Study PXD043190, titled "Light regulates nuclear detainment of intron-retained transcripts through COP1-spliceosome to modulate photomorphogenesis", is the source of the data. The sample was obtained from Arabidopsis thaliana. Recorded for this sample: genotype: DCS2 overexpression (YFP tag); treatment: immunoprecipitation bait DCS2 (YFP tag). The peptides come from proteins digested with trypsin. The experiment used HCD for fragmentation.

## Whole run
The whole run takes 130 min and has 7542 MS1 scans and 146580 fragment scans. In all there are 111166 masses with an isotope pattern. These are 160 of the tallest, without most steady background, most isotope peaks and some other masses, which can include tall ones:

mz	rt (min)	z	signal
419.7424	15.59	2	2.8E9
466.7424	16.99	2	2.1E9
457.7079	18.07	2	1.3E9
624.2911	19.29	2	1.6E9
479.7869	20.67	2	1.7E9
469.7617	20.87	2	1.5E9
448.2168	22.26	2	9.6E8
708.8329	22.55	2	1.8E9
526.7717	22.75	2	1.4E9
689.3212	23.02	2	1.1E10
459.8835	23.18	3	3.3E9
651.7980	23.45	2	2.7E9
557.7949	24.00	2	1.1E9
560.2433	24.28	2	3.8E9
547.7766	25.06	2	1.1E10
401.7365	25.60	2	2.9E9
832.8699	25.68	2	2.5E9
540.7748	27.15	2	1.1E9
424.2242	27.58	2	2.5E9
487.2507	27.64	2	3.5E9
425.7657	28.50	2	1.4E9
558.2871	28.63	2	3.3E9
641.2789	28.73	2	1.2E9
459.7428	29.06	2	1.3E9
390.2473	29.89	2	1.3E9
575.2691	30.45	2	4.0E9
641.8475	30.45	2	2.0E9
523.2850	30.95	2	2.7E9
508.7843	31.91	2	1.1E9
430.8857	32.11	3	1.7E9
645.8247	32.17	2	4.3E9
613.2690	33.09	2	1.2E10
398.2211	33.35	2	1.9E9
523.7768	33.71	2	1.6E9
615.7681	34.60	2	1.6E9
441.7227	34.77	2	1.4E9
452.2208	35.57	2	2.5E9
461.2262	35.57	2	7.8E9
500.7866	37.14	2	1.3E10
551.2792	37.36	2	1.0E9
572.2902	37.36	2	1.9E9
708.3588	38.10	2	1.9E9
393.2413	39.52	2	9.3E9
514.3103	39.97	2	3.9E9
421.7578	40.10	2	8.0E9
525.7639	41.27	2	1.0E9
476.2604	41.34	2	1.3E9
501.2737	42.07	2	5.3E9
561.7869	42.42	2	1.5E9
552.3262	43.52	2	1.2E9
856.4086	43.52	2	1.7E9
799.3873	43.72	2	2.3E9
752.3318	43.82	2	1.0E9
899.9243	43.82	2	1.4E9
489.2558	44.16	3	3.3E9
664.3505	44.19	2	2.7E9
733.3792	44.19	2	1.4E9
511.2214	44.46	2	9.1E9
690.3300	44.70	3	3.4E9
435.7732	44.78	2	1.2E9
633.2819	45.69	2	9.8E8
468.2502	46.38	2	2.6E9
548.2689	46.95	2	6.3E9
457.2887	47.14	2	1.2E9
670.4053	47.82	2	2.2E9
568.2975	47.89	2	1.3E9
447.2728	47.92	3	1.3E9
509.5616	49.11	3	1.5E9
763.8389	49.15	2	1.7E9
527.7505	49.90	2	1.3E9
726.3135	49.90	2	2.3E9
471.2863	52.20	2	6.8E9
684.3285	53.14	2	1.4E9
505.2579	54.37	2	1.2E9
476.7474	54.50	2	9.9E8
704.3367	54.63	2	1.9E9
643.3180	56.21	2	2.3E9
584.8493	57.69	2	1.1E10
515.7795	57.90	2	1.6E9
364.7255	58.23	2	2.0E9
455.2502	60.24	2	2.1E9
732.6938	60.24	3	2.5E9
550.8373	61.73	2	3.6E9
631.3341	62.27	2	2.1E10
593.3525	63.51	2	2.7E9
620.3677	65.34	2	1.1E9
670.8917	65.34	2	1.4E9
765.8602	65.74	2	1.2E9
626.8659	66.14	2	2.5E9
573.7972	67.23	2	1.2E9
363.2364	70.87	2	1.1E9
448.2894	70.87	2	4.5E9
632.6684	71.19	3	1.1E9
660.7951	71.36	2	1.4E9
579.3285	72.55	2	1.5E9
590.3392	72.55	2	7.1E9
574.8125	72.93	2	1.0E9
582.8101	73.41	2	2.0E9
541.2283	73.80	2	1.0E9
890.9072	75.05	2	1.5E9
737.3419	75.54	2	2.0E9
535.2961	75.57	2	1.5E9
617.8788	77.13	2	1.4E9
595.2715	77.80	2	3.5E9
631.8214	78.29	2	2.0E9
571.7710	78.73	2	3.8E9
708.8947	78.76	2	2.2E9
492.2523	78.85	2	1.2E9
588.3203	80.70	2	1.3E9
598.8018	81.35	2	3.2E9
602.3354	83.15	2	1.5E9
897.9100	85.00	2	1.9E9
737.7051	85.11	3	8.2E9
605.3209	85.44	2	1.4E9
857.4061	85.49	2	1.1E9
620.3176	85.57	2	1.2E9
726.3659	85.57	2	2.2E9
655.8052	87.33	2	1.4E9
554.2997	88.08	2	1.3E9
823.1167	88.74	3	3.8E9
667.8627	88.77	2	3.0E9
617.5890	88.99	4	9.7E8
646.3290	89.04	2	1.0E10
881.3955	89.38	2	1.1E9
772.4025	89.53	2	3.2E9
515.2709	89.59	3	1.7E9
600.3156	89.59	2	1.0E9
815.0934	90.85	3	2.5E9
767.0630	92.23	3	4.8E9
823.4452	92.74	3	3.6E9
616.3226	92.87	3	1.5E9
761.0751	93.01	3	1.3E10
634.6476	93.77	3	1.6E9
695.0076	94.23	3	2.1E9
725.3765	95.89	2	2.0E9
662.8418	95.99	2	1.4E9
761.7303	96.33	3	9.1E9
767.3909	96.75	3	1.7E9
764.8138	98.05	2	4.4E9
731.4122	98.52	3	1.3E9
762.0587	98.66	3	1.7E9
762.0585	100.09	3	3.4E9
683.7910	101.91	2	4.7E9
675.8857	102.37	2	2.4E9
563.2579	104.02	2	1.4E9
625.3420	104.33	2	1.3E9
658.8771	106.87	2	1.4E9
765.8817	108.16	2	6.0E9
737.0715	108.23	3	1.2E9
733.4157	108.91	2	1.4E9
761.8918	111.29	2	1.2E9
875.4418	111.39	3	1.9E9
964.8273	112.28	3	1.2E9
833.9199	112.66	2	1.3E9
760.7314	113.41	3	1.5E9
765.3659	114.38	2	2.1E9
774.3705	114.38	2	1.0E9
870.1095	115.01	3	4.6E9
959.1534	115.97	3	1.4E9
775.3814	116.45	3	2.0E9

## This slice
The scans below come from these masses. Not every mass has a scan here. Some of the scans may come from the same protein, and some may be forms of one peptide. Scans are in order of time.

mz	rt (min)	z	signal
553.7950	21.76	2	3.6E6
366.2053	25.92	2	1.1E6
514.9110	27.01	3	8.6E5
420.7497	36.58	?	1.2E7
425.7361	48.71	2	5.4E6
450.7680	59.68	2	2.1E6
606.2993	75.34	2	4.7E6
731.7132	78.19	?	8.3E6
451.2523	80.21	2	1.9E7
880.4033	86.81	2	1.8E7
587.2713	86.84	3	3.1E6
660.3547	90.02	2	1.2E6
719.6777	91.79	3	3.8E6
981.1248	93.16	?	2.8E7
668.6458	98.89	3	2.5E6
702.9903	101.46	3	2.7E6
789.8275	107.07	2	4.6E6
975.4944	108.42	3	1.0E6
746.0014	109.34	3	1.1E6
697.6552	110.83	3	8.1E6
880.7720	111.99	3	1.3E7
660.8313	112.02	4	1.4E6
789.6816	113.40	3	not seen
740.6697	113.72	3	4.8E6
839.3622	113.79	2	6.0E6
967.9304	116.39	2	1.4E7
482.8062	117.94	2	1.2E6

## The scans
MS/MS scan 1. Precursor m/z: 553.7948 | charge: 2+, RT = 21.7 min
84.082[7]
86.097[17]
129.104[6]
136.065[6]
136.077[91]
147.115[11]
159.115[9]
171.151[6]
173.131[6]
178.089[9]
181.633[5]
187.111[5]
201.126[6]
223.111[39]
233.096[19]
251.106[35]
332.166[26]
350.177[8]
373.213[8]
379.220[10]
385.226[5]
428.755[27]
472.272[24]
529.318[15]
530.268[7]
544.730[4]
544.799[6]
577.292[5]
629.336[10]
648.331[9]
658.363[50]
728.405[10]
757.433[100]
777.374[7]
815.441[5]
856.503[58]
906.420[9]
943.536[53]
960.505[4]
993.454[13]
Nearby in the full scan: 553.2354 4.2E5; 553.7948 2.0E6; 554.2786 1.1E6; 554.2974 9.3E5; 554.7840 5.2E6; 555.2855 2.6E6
Peak assignments:
147.115  y1
373.213  y3
529.318  y4
658.363  y5
757.433  y6
379.220  y6++
856.503  y7
428.755  y7++
943.536  y8
472.272  y8++
251.106  b2
350.177  b3
129.104  y1-H2O
233.096  b2-H2O
332.166  b3-H2O
223.111  a2
544.799  parent-H2O++
159.115  int. SV-CO
187.111  int. SV
385.226  int. VER
84.082  K-NH3 immonium
136.077  Y immonium
Putative IDs:
* YSVVERPEK: secure, 99%
Source protein: Cullin-associated NEDD8-dissociated protein 1 (CAND1, Q8L5Y6)

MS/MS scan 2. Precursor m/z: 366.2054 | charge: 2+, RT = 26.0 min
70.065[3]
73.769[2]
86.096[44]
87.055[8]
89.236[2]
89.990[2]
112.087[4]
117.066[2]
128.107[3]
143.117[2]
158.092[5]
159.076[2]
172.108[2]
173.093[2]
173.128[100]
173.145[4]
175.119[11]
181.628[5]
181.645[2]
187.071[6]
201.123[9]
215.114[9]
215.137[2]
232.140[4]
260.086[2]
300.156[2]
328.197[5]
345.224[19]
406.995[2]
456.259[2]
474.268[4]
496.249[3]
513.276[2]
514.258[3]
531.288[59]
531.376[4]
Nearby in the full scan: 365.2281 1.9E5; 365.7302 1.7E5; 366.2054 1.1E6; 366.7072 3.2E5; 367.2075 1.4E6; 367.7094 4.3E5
Peak assignments:
175.119  y1
232.140  y2
345.224  y3
474.268  y4
531.288  y5
201.123  b2
158.092  y1-NH3
215.114  y2-NH3
328.197  y3-NH3
456.259  y4-H2O
513.276  y5-H2O
514.258  y5-NH3
173.128  a2
159.076  int. GE-CO
187.071  int. GE
300.156  int. LGE
86.096  L/I immonium
112.087  R-NH3 immonium
Putative IDs:
* SLGEIGR: secure, 99%
Source protein: Cullin-associated NEDD8-dissociated protein 1 (CAND1, Q8L5Y6)

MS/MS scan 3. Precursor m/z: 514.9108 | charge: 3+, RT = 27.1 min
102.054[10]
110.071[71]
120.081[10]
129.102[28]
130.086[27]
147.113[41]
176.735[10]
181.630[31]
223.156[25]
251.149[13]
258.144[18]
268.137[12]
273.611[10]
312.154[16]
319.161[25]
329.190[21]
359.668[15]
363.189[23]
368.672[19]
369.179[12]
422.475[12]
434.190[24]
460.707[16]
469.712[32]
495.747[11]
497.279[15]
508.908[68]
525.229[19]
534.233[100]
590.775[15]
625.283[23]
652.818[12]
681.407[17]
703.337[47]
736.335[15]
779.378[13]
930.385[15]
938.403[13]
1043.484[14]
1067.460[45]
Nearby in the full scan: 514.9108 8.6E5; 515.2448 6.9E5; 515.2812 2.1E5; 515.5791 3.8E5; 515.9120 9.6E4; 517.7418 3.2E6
Peak assignments:
147.113  y1
363.189  y3
652.818  y11++
703.337  y12++
736.335  b6
368.672  b6++
434.190  b7++
938.403  b8
469.712  b8++
1067.460  b9
534.233  b9++
590.775  b10++
129.102  y1-H2O
130.086  y1-NH3
258.144  y2-H2O
359.668  b6-H2O++
460.707  b8-H2O++
525.229  b9-H2O++
625.283  b11-H2O++
508.908  parent-H2O+++
102.054  E immonium
110.071  H immonium
Putative IDs:
* HTRPEDMAEISEK: secure, 99%
Source protein: Outer envelope protein 61 (OEP61, B7ZWR6)

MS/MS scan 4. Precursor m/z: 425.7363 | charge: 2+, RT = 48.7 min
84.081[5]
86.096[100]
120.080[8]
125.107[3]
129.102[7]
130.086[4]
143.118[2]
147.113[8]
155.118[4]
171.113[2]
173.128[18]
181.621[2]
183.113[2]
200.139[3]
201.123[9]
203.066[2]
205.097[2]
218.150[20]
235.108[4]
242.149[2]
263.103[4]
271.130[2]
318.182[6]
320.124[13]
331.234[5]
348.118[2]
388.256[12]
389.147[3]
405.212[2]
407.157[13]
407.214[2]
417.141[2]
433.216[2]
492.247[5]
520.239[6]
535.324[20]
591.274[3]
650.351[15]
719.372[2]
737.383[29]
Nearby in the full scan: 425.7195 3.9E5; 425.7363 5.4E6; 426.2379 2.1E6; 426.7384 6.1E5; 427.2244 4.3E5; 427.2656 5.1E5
Peak assignments:
147.113  y1
218.150  y2
331.234  y3
388.256  y4
535.324  y5
650.351  y6
737.383  y7
201.123  b2
520.239  b5
129.102  y1-H2O
130.086  y1-NH3
200.139  y2-H2O
719.372  y7-H2O
183.113  b2-H2O
173.128  a2
492.247  a5
143.118  int. GL-CO
171.113  int. GL
203.066  int. SD
205.097  int. FG
235.108  int. DF-CO
242.149  int. GLA
263.103  int. DF
318.182  int. FGL
320.124  int. DFG
407.157  int. SDFG
84.081  K-NH3 immonium
86.096  L/I immonium
120.080  F immonium
Putative IDs:
* ISDFGLAK: favoured, 65%
* LSDFGLAK: outside chance, 30%
The I/L forms fit the peaks equally well.
Source protein: Probable LRR receptor-like serine/threonine-protein kinase At1g53430 (At1g53430, C0LGG8) (or a close relative)

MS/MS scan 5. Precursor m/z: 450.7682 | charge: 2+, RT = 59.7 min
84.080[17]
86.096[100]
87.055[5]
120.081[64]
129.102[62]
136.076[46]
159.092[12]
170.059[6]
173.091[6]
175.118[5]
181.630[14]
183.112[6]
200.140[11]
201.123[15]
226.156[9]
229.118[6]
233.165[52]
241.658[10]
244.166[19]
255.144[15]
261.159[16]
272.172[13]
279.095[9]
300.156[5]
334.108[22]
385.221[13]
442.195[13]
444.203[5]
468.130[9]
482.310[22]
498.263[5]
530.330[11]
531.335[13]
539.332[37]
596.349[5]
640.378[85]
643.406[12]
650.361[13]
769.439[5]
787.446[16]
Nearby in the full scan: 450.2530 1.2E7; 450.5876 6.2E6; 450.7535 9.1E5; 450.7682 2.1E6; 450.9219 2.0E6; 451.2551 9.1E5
Peak assignments:
175.118  y1
272.172  y2
482.310  y4
241.658  y4++
539.332  y5
640.378  y6
787.446  y7
261.159  b2
255.144  y2-NH3
769.439  y7-H2O
385.221  y7-H2O++
233.165  a2
86.096  L/I immonium
120.081  F immonium
Putative IDs:
* LFTGPLPR: secure, 99%
Source protein: Probable LRR receptor-like serine/threonine-protein kinase At1g53430 (At1g53430, C0LGG8)

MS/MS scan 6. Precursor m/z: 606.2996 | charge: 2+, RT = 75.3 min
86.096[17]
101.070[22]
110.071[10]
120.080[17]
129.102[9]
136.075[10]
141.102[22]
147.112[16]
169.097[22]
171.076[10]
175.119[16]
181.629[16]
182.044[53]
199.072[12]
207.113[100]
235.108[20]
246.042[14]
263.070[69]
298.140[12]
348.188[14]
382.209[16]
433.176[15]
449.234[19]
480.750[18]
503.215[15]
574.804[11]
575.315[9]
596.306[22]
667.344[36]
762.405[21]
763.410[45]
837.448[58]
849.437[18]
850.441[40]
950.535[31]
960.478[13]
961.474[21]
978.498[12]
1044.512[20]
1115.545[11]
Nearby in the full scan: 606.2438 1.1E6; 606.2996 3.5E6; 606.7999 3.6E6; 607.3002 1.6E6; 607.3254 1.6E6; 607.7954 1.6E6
Peak assignments:
147.112  y1
762.405  y6
849.437  y7
235.108  b2
129.102  y1-H2O
960.478  y8-NH3
433.176  b4-NH3
207.113  a2
503.215  int. PFEE
86.096  L/I immonium
101.070  Q immonium
120.080  F immonium
Putative IDs:
* SFQSPFEEIK: favoured, 80%
Source protein: Cullin-associated NEDD8-dissociated protein 1 (CAND1, Q8L5Y6), if the peptide is right

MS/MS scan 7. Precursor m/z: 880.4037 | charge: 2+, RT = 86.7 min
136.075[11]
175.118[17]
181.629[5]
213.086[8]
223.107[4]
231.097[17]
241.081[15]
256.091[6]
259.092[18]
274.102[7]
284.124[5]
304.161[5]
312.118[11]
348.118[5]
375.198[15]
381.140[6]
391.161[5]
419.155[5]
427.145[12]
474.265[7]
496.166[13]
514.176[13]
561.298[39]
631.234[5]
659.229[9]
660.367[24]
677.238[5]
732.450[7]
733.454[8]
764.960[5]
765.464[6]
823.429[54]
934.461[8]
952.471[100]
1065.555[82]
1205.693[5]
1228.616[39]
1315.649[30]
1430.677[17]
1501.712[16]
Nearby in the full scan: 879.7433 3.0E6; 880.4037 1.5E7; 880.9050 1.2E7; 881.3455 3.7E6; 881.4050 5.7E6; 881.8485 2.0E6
Peak assignments:
175.118  y1
304.161  y2
375.198  y3
474.265  y4
561.298  y5
660.367  y6
823.429  y7
952.471  y8
1065.555  y9
1228.616  y10
1315.649  y11
1430.677  y12
1501.712  y13
259.092  b2
934.461  y8-H2O
241.081  b2-H2O
312.118  b3-H2O
427.145  b4-H2O
514.176  b5-H2O
677.238  b6-H2O
231.097  a2
256.091  int. ADS-H2O
274.102  int. ADS
136.075  Y immonium
Putative IDs:
* EEADSYIEYVSVAER: secure, 99%
Source protein: DEAD-box ATP-dependent RNA helicase 35 (RH35, Q9LU46)

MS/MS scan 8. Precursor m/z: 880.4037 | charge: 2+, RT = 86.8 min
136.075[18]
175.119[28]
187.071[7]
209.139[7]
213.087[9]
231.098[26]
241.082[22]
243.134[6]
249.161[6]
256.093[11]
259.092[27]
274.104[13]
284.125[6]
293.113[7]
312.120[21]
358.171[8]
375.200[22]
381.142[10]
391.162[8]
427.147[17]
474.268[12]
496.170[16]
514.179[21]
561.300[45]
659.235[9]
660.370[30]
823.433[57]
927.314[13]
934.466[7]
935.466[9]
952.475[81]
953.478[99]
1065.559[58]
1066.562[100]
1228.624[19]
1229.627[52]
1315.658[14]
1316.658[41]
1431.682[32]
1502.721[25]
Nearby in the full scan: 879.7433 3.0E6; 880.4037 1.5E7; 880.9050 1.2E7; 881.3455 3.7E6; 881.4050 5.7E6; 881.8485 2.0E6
Same precursor as scan 7 and at about the same time. Shared peaks include that scan's y4, y5, y6, y7, y8, y9, y10 and y11.
Peak assignments:
175.119  y1
375.200  y3
474.268  y4
561.300  y5
660.370  y6
823.433  y7
952.475  y8
1065.559  y9
1228.624  y10
1315.658  y11
259.092  b2
358.171  y3-NH3
934.466  y8-H2O
241.082  b2-H2O
312.120  b3-H2O
427.147  b4-H2O
514.179  b5-H2O
231.098  a2
187.071  int. AD
243.134  int. IE
256.093  int. ADS-H2O
274.104  int. ADS
293.113  int. EY
136.075  Y immonium
Putative IDs:
* EEADSYIEYVSVAER: secure, 99%
Source protein: DEAD-box ATP-dependent RNA helicase 35 (RH35, Q9LU46)

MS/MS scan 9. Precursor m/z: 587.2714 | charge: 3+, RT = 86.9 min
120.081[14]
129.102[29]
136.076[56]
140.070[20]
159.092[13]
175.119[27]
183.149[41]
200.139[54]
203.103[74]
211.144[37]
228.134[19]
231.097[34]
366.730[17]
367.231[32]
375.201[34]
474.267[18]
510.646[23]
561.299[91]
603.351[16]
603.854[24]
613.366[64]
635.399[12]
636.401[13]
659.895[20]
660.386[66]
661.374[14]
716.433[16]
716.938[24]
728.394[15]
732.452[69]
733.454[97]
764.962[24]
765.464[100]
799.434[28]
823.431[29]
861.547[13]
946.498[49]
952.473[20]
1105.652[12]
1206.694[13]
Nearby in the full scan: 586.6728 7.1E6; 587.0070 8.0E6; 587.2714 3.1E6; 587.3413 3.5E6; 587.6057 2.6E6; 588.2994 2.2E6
Same neutral mass as scan 7, at another charge and at about the same time. Shared peaks include scan 7's y1, y3, y4, y5, y7 and y8.
Peak assignments:
175.119  y1
375.201  y3
474.267  y4
561.299  y5
823.431  y7
952.473  y8
231.097  a2
136.076  Y immonium
Putative IDs:
* EEADSYIEYVSVAER: probable, 90%
Source protein: DEAD-box ATP-dependent RNA helicase 35 (RH35, Q9LU46)

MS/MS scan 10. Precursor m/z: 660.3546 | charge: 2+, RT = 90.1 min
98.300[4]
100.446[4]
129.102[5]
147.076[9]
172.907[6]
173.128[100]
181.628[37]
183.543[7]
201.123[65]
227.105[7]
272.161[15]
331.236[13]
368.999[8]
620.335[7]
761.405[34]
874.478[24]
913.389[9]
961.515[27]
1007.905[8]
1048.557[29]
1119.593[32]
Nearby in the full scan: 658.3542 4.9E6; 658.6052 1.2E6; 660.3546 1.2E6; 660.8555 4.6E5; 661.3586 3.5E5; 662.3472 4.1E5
Peak assignments:
331.236  y3
761.405  y7
874.478  y8
961.515  y9
1048.557  y10
1119.593  y11
201.123  b2
272.161  b3
129.102  y1-H2O
173.128  a2
Putative IDs:
* SLASSLSDDLLAK: secure, 99%
Source protein: Cullin-associated NEDD8-dissociated protein 1 (CAND1, Q8L5Y6)

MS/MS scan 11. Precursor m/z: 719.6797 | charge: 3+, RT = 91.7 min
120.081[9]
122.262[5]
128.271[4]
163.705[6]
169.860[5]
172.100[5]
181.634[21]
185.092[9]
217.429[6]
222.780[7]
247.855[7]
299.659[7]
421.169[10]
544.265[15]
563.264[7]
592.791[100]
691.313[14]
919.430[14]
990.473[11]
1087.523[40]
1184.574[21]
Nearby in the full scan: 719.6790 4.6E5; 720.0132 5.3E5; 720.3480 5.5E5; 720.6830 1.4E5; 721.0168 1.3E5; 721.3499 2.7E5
Peak assignments:
563.264  y4
691.313  y5
919.430  y7
990.473  y8
1087.523  y9
544.265  y9++
1184.574  y10
592.791  y10++
421.169  b4
185.092  int. PS
120.081  F immonium
Putative IDs:
* SGFEPSIPSAPPADLQEQMR: probable, 90%
Source protein: Outer envelope protein 61 (OEP61, B7ZWR6)

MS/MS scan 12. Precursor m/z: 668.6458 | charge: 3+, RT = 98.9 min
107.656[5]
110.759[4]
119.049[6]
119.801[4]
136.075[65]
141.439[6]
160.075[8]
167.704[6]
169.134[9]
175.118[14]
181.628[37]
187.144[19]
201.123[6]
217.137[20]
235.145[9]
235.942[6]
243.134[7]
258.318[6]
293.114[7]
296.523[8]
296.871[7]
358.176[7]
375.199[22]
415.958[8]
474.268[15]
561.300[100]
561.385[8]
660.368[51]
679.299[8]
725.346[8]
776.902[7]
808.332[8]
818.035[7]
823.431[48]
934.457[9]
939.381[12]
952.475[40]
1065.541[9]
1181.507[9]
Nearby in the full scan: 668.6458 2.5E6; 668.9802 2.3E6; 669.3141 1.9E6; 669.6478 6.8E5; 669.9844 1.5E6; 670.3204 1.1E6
Against scan 7, the neutral mass is about 244.12 Da heavier. Recurring here: that scan's y1, y3, y4, y5, y6, y7 and y8.
Peak assignments:
175.118  y1
375.199  y3
474.268  y4
561.300  y5
660.368  y6
823.431  y7
952.475  y8
939.381  b8
1181.507  b10
358.176  y3-NH3
934.457  y8-H2O
217.137  a2
243.134  int. IE
293.114  int. EY
136.075  Y immonium
Putative IDs:
* IMEEADSYIEYVSVAER: secure, 99%
Source protein: DEAD-box ATP-dependent RNA helicase 35 (RH35, Q9LU46)

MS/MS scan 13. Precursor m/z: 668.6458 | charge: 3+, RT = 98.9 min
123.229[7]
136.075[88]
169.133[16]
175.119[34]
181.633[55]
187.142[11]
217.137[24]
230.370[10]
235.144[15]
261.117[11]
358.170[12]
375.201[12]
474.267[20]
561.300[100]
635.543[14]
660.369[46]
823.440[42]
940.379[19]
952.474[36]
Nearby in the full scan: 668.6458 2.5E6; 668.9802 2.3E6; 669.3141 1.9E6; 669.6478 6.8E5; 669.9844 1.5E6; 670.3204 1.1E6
The same precursor as scan 12 and at about the same time. The peaks in common include that scan's y1, y3, y4, y5, y6, y7 and y8.
Peak assignments:
175.119  y1
375.201  y3
474.267  y4
561.300  y5
660.369  y6
823.440  y7
952.474  y8
358.170  y3-NH3
217.137  a2
136.075  Y immonium
Putative IDs:
* IMEEADSYIEYVSVAER: probable, 90%
Source protein: DEAD-box ATP-dependent RNA helicase 35 (RH35, Q9LU46)

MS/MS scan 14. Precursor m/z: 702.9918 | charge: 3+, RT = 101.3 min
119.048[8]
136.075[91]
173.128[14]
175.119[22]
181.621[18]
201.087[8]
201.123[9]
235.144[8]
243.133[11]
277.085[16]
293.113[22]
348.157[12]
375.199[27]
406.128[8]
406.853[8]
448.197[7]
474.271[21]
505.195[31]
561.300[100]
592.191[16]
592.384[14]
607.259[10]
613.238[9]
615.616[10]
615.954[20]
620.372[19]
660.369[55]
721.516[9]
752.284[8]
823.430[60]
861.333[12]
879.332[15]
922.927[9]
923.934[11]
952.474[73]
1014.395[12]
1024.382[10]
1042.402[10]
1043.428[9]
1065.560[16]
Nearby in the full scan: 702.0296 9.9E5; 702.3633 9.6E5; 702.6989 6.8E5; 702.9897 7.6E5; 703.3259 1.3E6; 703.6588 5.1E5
Compared with scan 12, this peptide measures about 103.04 Da heavier. Shared peaks include scan 12's y1, y3, y4, y5, y6, y7 and y8. Shifted by that mass: scan 12's b8 to 1042.402 (b9 here).
Peak assignments:
175.119  y1
375.199  y3
474.271  y4
561.300  y5
660.369  y6
823.430  y7
952.474  y8
1065.560  y9
201.123  b2
348.157  b3
879.332  b8
1042.402  b9
861.333  b8-H2O
1024.382  b9-H2O
173.128  a2
201.087  int. EA
243.133  int. IE
277.085  int. M(+15.99)E
293.113  int. EY
406.128  int. M(+15.99)EE
136.075  Y immonium
Putative IDs:
* SIM(+15.99)EEADSYIEYVSVAER: probable, 90%
Source protein: DEAD-box ATP-dependent RNA helicase 35 (RH35, Q9LU46)

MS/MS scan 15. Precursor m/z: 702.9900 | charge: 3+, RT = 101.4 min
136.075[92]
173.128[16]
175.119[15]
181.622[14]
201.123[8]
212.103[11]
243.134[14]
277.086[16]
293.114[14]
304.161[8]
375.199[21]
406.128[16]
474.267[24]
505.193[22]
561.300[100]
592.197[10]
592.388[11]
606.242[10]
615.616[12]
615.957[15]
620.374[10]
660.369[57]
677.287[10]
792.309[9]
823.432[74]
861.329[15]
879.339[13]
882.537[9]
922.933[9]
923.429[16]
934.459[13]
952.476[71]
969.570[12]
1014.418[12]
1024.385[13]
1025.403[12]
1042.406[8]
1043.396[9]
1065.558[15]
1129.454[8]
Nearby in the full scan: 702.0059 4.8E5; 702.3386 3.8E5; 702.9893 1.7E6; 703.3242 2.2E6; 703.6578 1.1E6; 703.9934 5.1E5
The same precursor as scan 14 and at about the same time. Shared peaks include that scan's y1, y3, y4, y5, y6, y7, y8 and y9.
Peak assignments:
175.119  y1
304.161  y2
375.199  y3
474.267  y4
561.300  y5
660.369  y6
823.432  y7
952.476  y8
1065.558  y9
201.123  b2
606.242  b5
677.287  b6
792.309  b7
879.339  b8
1042.406  b9
934.459  y8-H2O
861.329  b8-H2O
1024.385  b9-H2O
173.128  a2
243.134  int. IE
277.086  int. M(+15.99)E
293.114  int. EY
406.128  int. M(+15.99)EE
136.075  Y immonium
Putative IDs:
* SIM(+15.99)EEADSYIEYVSVAER: secure, 99%
Source protein: DEAD-box ATP-dependent RNA helicase 35 (RH35, Q9LU46)

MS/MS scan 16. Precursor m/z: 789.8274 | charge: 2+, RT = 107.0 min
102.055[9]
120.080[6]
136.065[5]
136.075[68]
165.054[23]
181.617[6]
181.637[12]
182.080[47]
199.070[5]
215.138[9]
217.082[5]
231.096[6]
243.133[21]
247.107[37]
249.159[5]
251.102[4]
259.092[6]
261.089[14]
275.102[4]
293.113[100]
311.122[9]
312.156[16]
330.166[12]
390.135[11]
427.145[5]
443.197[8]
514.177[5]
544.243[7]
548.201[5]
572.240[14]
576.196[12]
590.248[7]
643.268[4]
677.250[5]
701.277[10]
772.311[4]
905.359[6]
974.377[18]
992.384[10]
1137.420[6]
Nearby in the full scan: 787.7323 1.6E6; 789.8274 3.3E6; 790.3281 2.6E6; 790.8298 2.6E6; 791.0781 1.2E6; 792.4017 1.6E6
Peak assignments:
182.080  y1
311.122  y2
217.082  b2
330.166  b3
590.248  b5
905.359  b8
992.384  b9
293.113  y2-H2O
199.070  b2-H2O
312.156  b3-H2O
443.197  b4-H2O
572.240  b5-H2O
701.277  b6-H2O
772.311  b7-H2O
974.377  b9-H2O
102.055  a1
215.138  int. IE-CO
231.096  int. EE-CO
243.133  int. IE
251.102  int. SY
259.092  int. EE
261.089  int. ME
390.135  int. MEE
136.075  Y immonium
Putative IDs:
* ESIMEEADSYIEY: secure, 99%
Source protein: DEAD-box ATP-dependent RNA helicase 35 (RH35, Q9LU46)

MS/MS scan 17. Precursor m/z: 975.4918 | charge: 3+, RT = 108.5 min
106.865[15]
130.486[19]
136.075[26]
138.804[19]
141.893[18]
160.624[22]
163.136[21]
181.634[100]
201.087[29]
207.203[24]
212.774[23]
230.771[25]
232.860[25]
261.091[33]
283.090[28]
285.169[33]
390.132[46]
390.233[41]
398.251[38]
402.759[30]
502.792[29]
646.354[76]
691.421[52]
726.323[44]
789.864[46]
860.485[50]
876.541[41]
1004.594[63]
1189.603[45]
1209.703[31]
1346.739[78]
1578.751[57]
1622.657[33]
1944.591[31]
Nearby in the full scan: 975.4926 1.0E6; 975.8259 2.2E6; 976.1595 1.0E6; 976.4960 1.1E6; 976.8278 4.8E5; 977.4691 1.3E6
Peak assignments:
390.233  y4
646.354  y7
860.485  y9
285.169  b2
398.251  b3
691.421  b6
402.759  b7++
1004.594  b9
502.792  b9++
1346.739  b12
390.132  int. MEE
Putative IDs:
* QRIPPVLAELNDPMEETETIANASGVK with an M+2 precursor: uncertain, 60%
* QRIPPVLAELN(+0.98)DPMEETETIANASGVK with an M+1 precursor: outside chance, 25%
Deamidation and a 13C precursor both add about 1 Da.
Source protein: a variant or close relative of DEAD-box ATP-dependent RNA helicase 35 (RH35, Q9LU46)

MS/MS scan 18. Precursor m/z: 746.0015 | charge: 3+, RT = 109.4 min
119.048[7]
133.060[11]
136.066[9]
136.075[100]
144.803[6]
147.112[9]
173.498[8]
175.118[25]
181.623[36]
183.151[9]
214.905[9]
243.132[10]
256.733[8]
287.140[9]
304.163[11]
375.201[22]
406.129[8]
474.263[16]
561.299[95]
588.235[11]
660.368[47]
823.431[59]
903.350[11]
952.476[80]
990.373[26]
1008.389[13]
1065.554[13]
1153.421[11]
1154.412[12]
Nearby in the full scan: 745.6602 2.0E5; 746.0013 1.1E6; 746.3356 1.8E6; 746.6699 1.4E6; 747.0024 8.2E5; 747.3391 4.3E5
Relative to scan 14, this peptide measures about 129.03 Da heavier. Recurring here: scan 14's y1, y3, y4, y5, y6, y7, y8 and y9.
Peak assignments:
175.118  y1
304.163  y2
375.201  y3
474.263  y4
561.299  y5
660.368  y6
823.431  y7
952.476  y8
1065.554  y9
1008.389  b9
287.140  y2-NH3
588.235  b5-H2O
903.350  b8-H2O
990.373  b9-H2O
1153.421  b10-H2O
243.132  int. IE
406.129  int. M(+15.99)EE
136.075  Y immonium
Putative IDs:
* ESIM(+15.99)EEADSYIEYVSVAER: secure, 99%
Source protein: DEAD-box ATP-dependent RNA helicase 35 (RH35, Q9LU46)

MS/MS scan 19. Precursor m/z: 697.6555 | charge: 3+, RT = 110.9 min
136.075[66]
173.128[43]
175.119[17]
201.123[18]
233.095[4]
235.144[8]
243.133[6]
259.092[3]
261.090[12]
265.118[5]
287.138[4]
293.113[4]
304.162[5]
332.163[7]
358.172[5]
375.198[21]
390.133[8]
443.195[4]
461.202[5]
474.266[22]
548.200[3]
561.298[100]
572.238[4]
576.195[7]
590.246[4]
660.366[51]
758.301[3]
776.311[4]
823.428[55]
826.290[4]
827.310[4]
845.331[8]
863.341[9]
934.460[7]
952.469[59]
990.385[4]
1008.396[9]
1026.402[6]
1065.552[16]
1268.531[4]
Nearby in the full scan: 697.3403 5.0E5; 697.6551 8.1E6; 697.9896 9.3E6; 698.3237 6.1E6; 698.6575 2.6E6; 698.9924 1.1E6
Compared with scan 15, this peptide measures about 16.00 Da lighter. Recurring here: that scan's y2, y3, y4, y5, y6, y7, y8 and y9. Moved by the same mass: that scan's b5 to 590.246, b7 to 776.311, b8 to 863.341, b9 to 1026.402.
Peak assignments:
175.119  y1
304.162  y2
375.198  y3
474.266  y4
561.298  y5
660.366  y6
823.428  y7
952.469  y8
1065.552  y9
201.123  b2
332.163  b3
461.202  b4
590.246  b5
776.311  b7
863.341  b8
1026.402  b9
1268.531  b11
287.138  y2-NH3
358.172  y3-NH3
934.460  y8-H2O
443.195  b4-H2O
572.238  b5-H2O
758.301  b7-H2O
845.331  b8-H2O
1008.396  b9-H2O
173.128  a2
233.095  int. ME-CO
243.133  int. IE
259.092  int. EE
261.090  int. ME
265.118  int. EY-CO
293.113  int. EY
390.133  int. MEE
136.075  Y immonium
Putative IDs:
* SIMEEADSYIEYVSVAER: secure, 99%
Source protein: DEAD-box ATP-dependent RNA helicase 35 (RH35, Q9LU46)

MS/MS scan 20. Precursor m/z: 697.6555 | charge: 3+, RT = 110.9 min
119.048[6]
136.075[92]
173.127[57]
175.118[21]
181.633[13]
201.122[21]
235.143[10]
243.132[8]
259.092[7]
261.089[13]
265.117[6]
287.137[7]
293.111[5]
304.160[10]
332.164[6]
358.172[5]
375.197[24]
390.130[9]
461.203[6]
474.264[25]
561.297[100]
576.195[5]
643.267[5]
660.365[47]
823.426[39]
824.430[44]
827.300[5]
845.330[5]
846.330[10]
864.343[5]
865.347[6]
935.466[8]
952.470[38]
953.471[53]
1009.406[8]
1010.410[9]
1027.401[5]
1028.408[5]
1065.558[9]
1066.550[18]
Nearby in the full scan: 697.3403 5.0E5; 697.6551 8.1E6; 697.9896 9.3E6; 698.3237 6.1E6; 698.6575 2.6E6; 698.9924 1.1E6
The same precursor as scan 19 and at about the same time. Shared peaks include scan 19's y2, y3, y4, y5, y6, y7, y8 and y9.
Peak assignments:
175.118  y1
304.160  y2
375.197  y3
474.264  y4
561.297  y5
660.365  y6
823.426  y7
952.470  y8
1065.558  y9
201.122  b2
332.164  b3
461.203  b4
287.137  y2-NH3
358.172  y3-NH3
643.267  b6-H2O
845.330  b8-H2O
173.127  a2
243.132  int. IE
259.092  int. EE
261.089  int. ME
265.117  int. EY-CO
293.111  int. EY
390.130  int. MEE
136.075  Y immonium
Putative IDs:
* SIMEEADSYIEYVSVAER: secure, 99%
Source protein: DEAD-box ATP-dependent RNA helicase 35 (RH35, Q9LU46)

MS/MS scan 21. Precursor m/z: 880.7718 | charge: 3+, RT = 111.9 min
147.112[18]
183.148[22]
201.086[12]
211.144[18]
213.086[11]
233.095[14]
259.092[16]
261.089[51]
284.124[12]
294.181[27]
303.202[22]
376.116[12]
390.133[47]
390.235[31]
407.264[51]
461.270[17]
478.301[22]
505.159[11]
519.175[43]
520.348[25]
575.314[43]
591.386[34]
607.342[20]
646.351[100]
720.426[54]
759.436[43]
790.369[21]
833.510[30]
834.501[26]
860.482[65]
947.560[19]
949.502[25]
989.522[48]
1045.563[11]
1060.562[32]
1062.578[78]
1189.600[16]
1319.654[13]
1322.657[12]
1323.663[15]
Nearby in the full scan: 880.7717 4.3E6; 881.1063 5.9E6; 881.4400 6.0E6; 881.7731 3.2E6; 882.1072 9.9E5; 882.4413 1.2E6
Peak assignments:
147.112  y1
303.202  y3
390.235  y4
461.270  y5
575.314  y6
646.351  y7
759.436  y8
860.482  y9
989.522  y10
211.144  b2
407.264  b4
520.348  b5
591.386  b6
720.426  b7
833.510  b8
947.560  b9
1062.578  b10
1045.563  b10-NH3
183.148  a2
201.086  int. AE
213.086  int. DP
233.095  int. ME-CO
259.092  int. EE
261.089  int. ME
294.181  int. PPV
390.133  int. MEE
478.301  int. PPVLA
607.342  int. PPVLAE
Putative IDs:
* IPPVLAELNDPMEETETIANASGVK with an M+2 precursor: favoured, 70%
* IPPVLAELN(+0.98)DPMEETETIANASGVK with an M+1 precursor: outside chance, 15%
Deamidation and a 13C precursor both add about 1 Da.
Source protein: a variant or close relative of DEAD-box ATP-dependent RNA helicase 35 (RH35, Q9LU46)

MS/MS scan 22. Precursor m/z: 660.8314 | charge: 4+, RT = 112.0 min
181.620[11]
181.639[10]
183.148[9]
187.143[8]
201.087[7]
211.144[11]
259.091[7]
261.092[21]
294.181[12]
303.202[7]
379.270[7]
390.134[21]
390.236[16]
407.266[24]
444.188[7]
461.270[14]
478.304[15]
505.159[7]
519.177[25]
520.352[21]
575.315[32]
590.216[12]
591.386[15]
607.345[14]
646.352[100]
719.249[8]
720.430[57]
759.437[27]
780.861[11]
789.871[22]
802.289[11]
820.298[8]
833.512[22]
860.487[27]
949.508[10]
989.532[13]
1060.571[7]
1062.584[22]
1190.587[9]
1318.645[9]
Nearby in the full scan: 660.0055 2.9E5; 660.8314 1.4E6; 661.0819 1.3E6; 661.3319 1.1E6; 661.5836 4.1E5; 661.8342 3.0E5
Peak assignments:
303.202  y3
390.236  y4
461.270  y5
575.315  y6
646.352  y7
759.437  y8
860.487  y9
989.532  y10
211.144  b2
407.266  b4
520.352  b5
591.386  b6
720.430  b7
833.512  b8
183.148  a2
379.270  a4
201.087  int. AE
259.091  int. EE
261.092  int. ME
294.181  int. PPV
390.134  int. MEE
478.304  int. PPVLA
607.345  int. PPVLAE
Putative IDs:
* IPPVLAELN(+0.98)DPMEETETIANASGVK with an M+1 precursor: favoured, 70%
* IPPVLAELNDPMEETETIANASGVK with an M+2 precursor: outside chance, 20%
Deamidation and a 13C precursor both add about 1 Da.
Source protein: a variant or close relative of DEAD-box ATP-dependent RNA helicase 35 (RH35, Q9LU46)

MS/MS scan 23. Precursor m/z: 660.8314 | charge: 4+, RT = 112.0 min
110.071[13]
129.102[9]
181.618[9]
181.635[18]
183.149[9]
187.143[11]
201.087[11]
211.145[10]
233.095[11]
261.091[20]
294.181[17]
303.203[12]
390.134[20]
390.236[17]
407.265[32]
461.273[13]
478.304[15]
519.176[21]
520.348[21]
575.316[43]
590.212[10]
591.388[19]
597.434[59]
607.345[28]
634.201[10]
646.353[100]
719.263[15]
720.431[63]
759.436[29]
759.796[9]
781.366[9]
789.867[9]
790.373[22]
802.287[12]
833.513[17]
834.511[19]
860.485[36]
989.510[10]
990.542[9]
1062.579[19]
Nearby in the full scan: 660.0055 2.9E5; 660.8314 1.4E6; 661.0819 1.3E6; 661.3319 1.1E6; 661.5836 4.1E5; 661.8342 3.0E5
Peak assignments:
303.203  y3
390.236  y4
461.273  y5
575.316  y6
646.353  y7
759.436  y8
860.485  y9
211.145  b2
407.265  b4
520.348  b5
591.388  b6
720.431  b7
833.513  b8
129.102  y1-H2O
183.149  a2
201.087  int. AE
233.095  int. ME-CO
261.091  int. ME
294.181  int. PPV
390.134  int. MEE
478.304  int. PPVLA
607.345  int. PPVLAE
834.511  b8 M+1
Putative IDs:
* IPPVLAELN(+0.98)DPMEETETIANASGVK with an M+1 precursor: favoured, 80%
* IPPVLAELNDPMEETETIANASGVK with an M+2 precursor: outside chance, 10%
Deamidation and a 13C precursor both add about 1 Da.
Source protein: a variant or close relative of DEAD-box ATP-dependent RNA helicase 35 (RH35, Q9LU46)

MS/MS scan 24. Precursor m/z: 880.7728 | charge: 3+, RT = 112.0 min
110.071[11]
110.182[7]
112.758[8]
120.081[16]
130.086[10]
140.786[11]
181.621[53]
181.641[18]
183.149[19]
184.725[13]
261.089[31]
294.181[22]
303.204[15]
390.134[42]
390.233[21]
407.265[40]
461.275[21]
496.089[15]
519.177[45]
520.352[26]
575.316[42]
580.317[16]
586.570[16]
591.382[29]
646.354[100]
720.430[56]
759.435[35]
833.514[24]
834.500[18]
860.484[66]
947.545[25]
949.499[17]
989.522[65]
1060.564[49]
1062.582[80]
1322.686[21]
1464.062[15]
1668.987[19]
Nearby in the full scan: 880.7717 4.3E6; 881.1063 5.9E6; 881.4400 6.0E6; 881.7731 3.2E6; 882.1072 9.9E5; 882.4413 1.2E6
Peak assignments:
303.204  y3
390.233  y4
461.275  y5
575.316  y6
646.354  y7
759.435  y8
860.484  y9
989.522  y10
407.265  b4
520.352  b5
591.382  b6
720.430  b7
833.514  b8
947.545  b9
1062.582  b10
130.086  y1-NH3
183.149  a2
261.089  int. ME
294.181  int. PPV
390.134  int. MEE
Putative IDs:
* IPPVLAELNDPMEETETIANASGVK with an M+2 precursor: favoured, 65%
* IPPVLAELN(+0.98)DPMEETETIANASGVK with an M+1 precursor: outside chance, 20%
Deamidation and a 13C precursor both add about 1 Da.
Source protein: a variant or close relative of DEAD-box ATP-dependent RNA helicase 35 (RH35, Q9LU46)

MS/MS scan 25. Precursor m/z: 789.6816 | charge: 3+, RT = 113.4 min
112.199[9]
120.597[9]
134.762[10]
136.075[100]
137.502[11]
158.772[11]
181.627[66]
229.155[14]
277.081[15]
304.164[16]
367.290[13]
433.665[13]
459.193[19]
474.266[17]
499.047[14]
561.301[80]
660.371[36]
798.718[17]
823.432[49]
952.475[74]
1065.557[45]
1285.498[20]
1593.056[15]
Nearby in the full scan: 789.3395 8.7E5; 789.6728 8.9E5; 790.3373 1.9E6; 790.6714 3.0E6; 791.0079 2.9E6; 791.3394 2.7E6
Against scan 18, the neutral mass is about 131.04 Da heavier. The peaks in common include scan 18's y2, y4, y5, y6, y7, y8 and y9.
Peak assignments:
304.164  y2
474.266  y4
561.301  y5
660.371  y6
823.432  y7
952.475  y8
1065.557  y9
277.081  b2
459.193  b4-H2O
136.075  Y immonium
Putative IDs:
* M(+15.99)ESIMEEADSYIEYVSVAER: probable, 90%
Source protein: DEAD-box ATP-dependent RNA helicase 35 (RH35, Q9LU46)

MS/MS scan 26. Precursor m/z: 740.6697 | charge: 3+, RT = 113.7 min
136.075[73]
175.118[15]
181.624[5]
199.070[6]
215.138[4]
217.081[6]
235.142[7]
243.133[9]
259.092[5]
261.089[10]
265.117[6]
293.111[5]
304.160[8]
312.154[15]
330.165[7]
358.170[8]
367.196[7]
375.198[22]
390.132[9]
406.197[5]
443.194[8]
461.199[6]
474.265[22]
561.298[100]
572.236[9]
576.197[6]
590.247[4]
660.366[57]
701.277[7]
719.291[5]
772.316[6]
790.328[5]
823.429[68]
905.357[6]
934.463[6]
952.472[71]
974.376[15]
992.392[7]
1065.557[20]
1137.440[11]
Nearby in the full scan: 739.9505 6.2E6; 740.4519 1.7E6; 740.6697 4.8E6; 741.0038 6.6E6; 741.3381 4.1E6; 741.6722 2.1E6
Relative to scan 18, this peptide measures about 16.00 Da lighter. The peaks in common include scan 18's y2, y3, y4, y5, y6, y7, y8 and y9. Shifted by that mass: scan 18's b9 to 992.392.
Peak assignments:
175.118  y1
304.160  y2
375.198  y3
474.265  y4
561.298  y5
660.366  y6
823.429  y7
952.472  y8
1065.557  y9
217.081  b2
330.165  b3
590.247  b5
719.291  b6
790.328  b7
905.357  b8
992.392  b9
358.170  y3-NH3
934.463  y8-H2O
199.070  b2-H2O
312.154  b3-H2O
443.194  b4-H2O
572.236  b5-H2O
701.277  b6-H2O
772.316  b7-H2O
974.376  b9-H2O
1137.440  b10-H2O
215.138  int. IE-CO
243.133  int. IE
259.092  int. EE
261.089  int. ME
265.117  int. EY-CO
293.111  int. EY
390.132  int. MEE
406.197  int. YIE
136.075  Y immonium
Putative IDs:
* ESIMEEADSYIEYVSVAER: secure, 99%
Source protein: DEAD-box ATP-dependent RNA helicase 35 (RH35, Q9LU46)

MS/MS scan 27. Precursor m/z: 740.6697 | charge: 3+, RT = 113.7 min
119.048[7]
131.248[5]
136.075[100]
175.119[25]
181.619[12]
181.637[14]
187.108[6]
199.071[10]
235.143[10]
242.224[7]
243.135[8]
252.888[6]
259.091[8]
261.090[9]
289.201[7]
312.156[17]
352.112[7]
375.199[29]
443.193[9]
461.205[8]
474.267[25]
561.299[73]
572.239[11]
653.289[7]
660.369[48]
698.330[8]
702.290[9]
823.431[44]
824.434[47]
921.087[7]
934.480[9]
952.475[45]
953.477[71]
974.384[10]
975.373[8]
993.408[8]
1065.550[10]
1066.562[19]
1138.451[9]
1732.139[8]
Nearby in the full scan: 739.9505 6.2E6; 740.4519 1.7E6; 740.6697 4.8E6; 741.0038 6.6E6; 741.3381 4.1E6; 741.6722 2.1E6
The same precursor as scan 26 and at about the same time. The peaks in common include that scan's y1, y3, y4, y5, y6, y7, y8 and y9.
Peak assignments:
175.119  y1
375.199  y3
474.267  y4
561.299  y5
660.369  y6
823.431  y7
952.475  y8
1065.550  y9
461.205  b4
199.071  b2-H2O
312.156  b3-H2O
443.193  b4-H2O
572.239  b5-H2O
974.384  b9-H2O
187.108  int. VS
243.135  int. IE
259.091  int. EE
261.090  int. ME
136.075  Y immonium
824.434  y7 M+1
Putative IDs:
* ESIMEEADSYIEYVSVAER: secure, 99%
Source protein: DEAD-box ATP-dependent RNA helicase 35 (RH35, Q9LU46)

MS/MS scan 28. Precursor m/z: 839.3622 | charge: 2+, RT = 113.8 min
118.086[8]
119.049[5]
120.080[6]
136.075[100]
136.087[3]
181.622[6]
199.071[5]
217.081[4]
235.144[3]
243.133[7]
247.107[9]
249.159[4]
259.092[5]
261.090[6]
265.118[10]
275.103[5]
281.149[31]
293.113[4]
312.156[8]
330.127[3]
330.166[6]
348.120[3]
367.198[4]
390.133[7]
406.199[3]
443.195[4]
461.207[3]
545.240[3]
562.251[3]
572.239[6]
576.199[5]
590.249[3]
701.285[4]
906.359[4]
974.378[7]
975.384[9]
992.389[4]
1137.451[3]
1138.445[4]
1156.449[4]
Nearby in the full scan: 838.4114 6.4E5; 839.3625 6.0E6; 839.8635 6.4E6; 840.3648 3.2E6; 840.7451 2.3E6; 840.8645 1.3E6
Compared with scan 16, the neutral mass is about 99.07 Da heavier. The peaks in common include that scan's b2, b3, b5 and b9. Shifted by that mass: that scan's y1 to 281.149 (y2 here).
Peak assignments:
118.086  y1
281.149  y2
217.081  b2
330.166  b3
461.207  b4
590.249  b5
992.389  b9
199.071  b2-H2O
312.156  b3-H2O
443.195  b4-H2O
572.239  b5-H2O
701.285  b6-H2O
974.378  b9-H2O
1137.451  b10-H2O
562.251  a5
243.133  int. IE
259.092  int. EE
261.090  int. ME
265.118  int. EY-CO
275.103  int. EY-H2O
293.113  int. EY
330.127  int. EEA
390.133  int. MEE
406.199  int. YIE
136.075  Y immonium
975.384  b9-H2O M+1
1138.445  b10-H2O M+1
Putative IDs:
* ESIMEEADSYIEYV: secure, 99%
Source protein: DEAD-box ATP-dependent RNA helicase 35 (RH35, Q9LU46)

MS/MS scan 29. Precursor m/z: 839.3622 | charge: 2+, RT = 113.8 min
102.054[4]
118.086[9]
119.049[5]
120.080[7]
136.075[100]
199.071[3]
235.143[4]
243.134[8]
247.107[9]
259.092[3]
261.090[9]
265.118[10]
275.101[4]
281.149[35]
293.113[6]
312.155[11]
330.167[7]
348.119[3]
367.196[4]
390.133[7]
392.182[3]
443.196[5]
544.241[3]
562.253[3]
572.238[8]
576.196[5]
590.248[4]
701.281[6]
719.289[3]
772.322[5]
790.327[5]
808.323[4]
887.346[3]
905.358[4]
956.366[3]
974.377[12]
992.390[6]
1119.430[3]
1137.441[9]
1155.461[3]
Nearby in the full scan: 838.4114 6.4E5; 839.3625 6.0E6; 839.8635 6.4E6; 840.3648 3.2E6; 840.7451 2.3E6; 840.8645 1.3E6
The same precursor as scan 28 and at about the same time. The peaks in common include scan 28's b3, b5, b9, y1 and y2.
Peak assignments:
118.086  y1
281.149  y2
330.167  b3
590.248  b5
719.289  b6
790.327  b7
905.358  b8
992.390  b9
1155.461  b10
392.182  y3-H2O
199.071  b2-H2O
312.155  b3-H2O
443.196  b4-H2O
572.238  b5-H2O
701.281  b6-H2O
772.322  b7-H2O
887.346  b8-H2O
974.377  b9-H2O
1137.441  b10-H2O
102.054  a1
562.253  a5
243.134  int. IE
259.092  int. EE
261.090  int. ME
265.118  int. EY-CO
275.101  int. EY-H2O
293.113  int. EY
390.133  int. MEE
136.075  Y immonium
Putative IDs:
* ESIMEEADSYIEYV: secure, 99%
Source protein: DEAD-box ATP-dependent RNA helicase 35 (RH35, Q9LU46)

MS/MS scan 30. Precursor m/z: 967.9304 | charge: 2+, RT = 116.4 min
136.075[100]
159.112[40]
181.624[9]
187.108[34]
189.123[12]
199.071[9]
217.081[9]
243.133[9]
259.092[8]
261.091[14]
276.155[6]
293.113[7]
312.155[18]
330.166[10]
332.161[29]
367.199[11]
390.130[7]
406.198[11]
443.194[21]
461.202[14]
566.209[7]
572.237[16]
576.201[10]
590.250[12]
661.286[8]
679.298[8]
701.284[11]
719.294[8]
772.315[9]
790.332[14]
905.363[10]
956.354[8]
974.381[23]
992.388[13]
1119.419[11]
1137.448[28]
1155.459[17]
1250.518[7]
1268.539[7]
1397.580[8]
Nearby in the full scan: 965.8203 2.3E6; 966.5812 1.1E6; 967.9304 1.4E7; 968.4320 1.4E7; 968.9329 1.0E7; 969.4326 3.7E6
Compared with scan 28, this peptide measures about 257.14 Da heavier. The peaks in common include scan 28's b2, b3, b4, b5 and b9.
Peak assignments:
189.123  y2
276.155  y3
217.081  b2
330.166  b3
461.202  b4
590.250  b5
719.294  b6
790.332  b7
905.363  b8
992.388  b9
1155.459  b10
1268.539  b11
1397.580  b12
199.071  b2-H2O
312.155  b3-H2O
443.194  b4-H2O
572.237  b5-H2O
701.284  b6-H2O
772.315  b7-H2O
974.381  b9-H2O
1137.448  b10-H2O
1250.518  b11-H2O
159.112  int. VS-CO
187.108  int. VS
243.133  int. IE
259.092  int. EE
261.091  int. ME
293.113  int. EY
406.198  int. YIE
136.075  Y immonium
Putative IDs:
* ESIMEEADSYIEYVSVA: secure, 99%
Source protein: DEAD-box ATP-dependent RNA helicase 35 (RH35, Q9LU46)

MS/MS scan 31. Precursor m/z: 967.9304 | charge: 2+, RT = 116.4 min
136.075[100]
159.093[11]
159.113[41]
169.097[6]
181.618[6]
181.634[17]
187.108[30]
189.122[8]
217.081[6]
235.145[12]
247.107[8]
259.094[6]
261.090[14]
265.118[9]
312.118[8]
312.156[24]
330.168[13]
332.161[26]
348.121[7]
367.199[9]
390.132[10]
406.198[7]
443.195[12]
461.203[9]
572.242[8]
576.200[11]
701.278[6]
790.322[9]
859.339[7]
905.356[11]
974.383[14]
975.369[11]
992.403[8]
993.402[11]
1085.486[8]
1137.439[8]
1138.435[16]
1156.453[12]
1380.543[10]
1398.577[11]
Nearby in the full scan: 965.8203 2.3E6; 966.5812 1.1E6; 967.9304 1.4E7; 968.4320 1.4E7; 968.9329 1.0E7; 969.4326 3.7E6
The same precursor as scan 30 and at about the same time. Recurring here: scan 30's b2, b3, b4, b7, b8, b9 and y2.
Peak assignments:
189.122  y2
217.081  b2
330.168  b3
461.203  b4
790.322  b7
905.356  b8
992.403  b9
312.156  b3-H2O
443.195  b4-H2O
572.242  b5-H2O
701.278  b6-H2O
974.383  b9-H2O
1137.439  b10-H2O
159.113  int. VS-CO
169.097  int. VS-H2O
187.108  int. VS
259.094  int. EE
261.090  int. ME
332.161  int. SIM
390.132  int. MEE
406.198  int. YIE
136.075  Y immonium
Putative IDs:
* ESIMEEADSYIEYVSVA: probable, 90%
Source protein: DEAD-box ATP-dependent RNA helicase 35 (RH35, Q9LU46)

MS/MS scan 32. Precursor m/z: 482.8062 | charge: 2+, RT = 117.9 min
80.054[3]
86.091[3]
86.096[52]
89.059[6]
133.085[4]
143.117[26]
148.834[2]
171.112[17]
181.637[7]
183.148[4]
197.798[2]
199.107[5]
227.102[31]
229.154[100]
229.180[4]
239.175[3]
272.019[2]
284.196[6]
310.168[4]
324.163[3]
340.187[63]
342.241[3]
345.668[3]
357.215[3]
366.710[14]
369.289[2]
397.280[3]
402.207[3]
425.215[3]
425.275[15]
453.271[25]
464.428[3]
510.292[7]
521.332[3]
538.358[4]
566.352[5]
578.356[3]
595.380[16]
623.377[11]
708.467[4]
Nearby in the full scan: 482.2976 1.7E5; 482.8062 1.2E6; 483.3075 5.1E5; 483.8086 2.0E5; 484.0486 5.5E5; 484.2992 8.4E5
Peak assignments:
229.154  y2
342.241  y3
171.112  b2
284.196  b3
510.292  b5
623.377  b6
566.352  y5-H2O
143.117  a2
595.380  a6
199.107  int. PE-CO
227.102  int. PE
340.187  int. LPE
453.271  int. LLPE
86.096  L/I immonium
Putative IDs:
* GLLPELLPL: secure, 98%
Source protein: Cullin-associated NEDD8-dissociated protein 1 (CAND1, Q8L5Y6)

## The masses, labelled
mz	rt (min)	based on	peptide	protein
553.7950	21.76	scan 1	YSVVERPEK	CAND1
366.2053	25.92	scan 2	SLGEIGR	CAND1
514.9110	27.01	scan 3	HTRPEDMAEISEK	OEP61
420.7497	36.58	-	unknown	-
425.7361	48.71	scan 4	ISDFGLAK (I or L uncertain)	At1g53430 (or a close relative)
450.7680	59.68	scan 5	LFTGPLPR	At1g53430
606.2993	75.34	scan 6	SFQSPFEEIK (uncertain)	CAND1, if the peptide is right
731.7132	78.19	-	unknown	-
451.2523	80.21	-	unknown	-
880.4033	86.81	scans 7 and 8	EEADSYIEYVSVAER	RH35
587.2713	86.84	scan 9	EEADSYIEYVSVAER	RH35
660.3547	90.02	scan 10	SLASSLSDDLLAK	CAND1
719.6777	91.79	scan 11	SGFEPSIPSAPPADLQEQMR	OEP61
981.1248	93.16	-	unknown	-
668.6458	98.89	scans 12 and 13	IMEEADSYIEYVSVAER	RH35
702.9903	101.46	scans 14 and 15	SIM(+15.99)EEADSYIEYVSVAER	RH35
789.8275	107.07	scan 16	ESIMEEADSYIEY	RH35
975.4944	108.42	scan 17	QRIPPVLAELNDPMEETETIANASGVK with an M+2 precursor (uncertain)	a variant or close relative of RH35
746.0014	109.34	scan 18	ESIM(+15.99)EEADSYIEYVSVAER	RH35
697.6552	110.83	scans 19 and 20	SIMEEADSYIEYVSVAER	RH35
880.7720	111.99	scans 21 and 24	IPPVLAELNDPMEETETIANASGVK with an M+2 precursor (uncertain)	a variant or close relative of RH35
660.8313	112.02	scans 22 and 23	IPPVLAELN(+0.98)DPMEETETIANASGVK with an M+1 precursor (uncertain)	a variant or close relative of RH35
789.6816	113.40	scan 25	M(+15.99)ESIMEEADSYIEYVSVAER	RH35
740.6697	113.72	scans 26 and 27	ESIMEEADSYIEYVSVAER	RH35
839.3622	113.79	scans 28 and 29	ESIMEEADSYIEYV	RH35
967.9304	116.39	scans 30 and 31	ESIMEEADSYIEYVSVA	RH35
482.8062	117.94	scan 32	GLLPELLPL	CAND1

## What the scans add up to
- Scans 1, 2, 10 and 32: 4 peptides of Cullin-associated NEDD8-dissociated protein 1 (CAND1, Q8L5Y6). These scans cover residues 197-209, 838-844, 991-999 and 1043-1051 of its 1219 residues. Scan 6 may belong here too.
- Scans 3 and 11: 2 peptides of Outer envelope protein 61 (OEP61, B7ZWR6). These scans cover residues 64-76 and 429-448 of its 554 residues.
- Scans 4 and 5: 2 peptides of Probable LRR receptor-like serine/threonine-protein kinase At1g53430 (At1g53430, C0LGG8). These scans cover residues 172-179 and 811-818 of its 1038 residues. 1 of the peptides could also come from a close relative.
- Scans 7, 8, 9, 12, 13, 14, 15, 16, 17, 18, 19, 20, 21, 22, 23, 24, 25, 26, 27, 28, 29, 30 and 31: 10 peptides of DEAD-box ATP-dependent RNA helicase 35 (RH35, Q9LU46) or of its close relatives.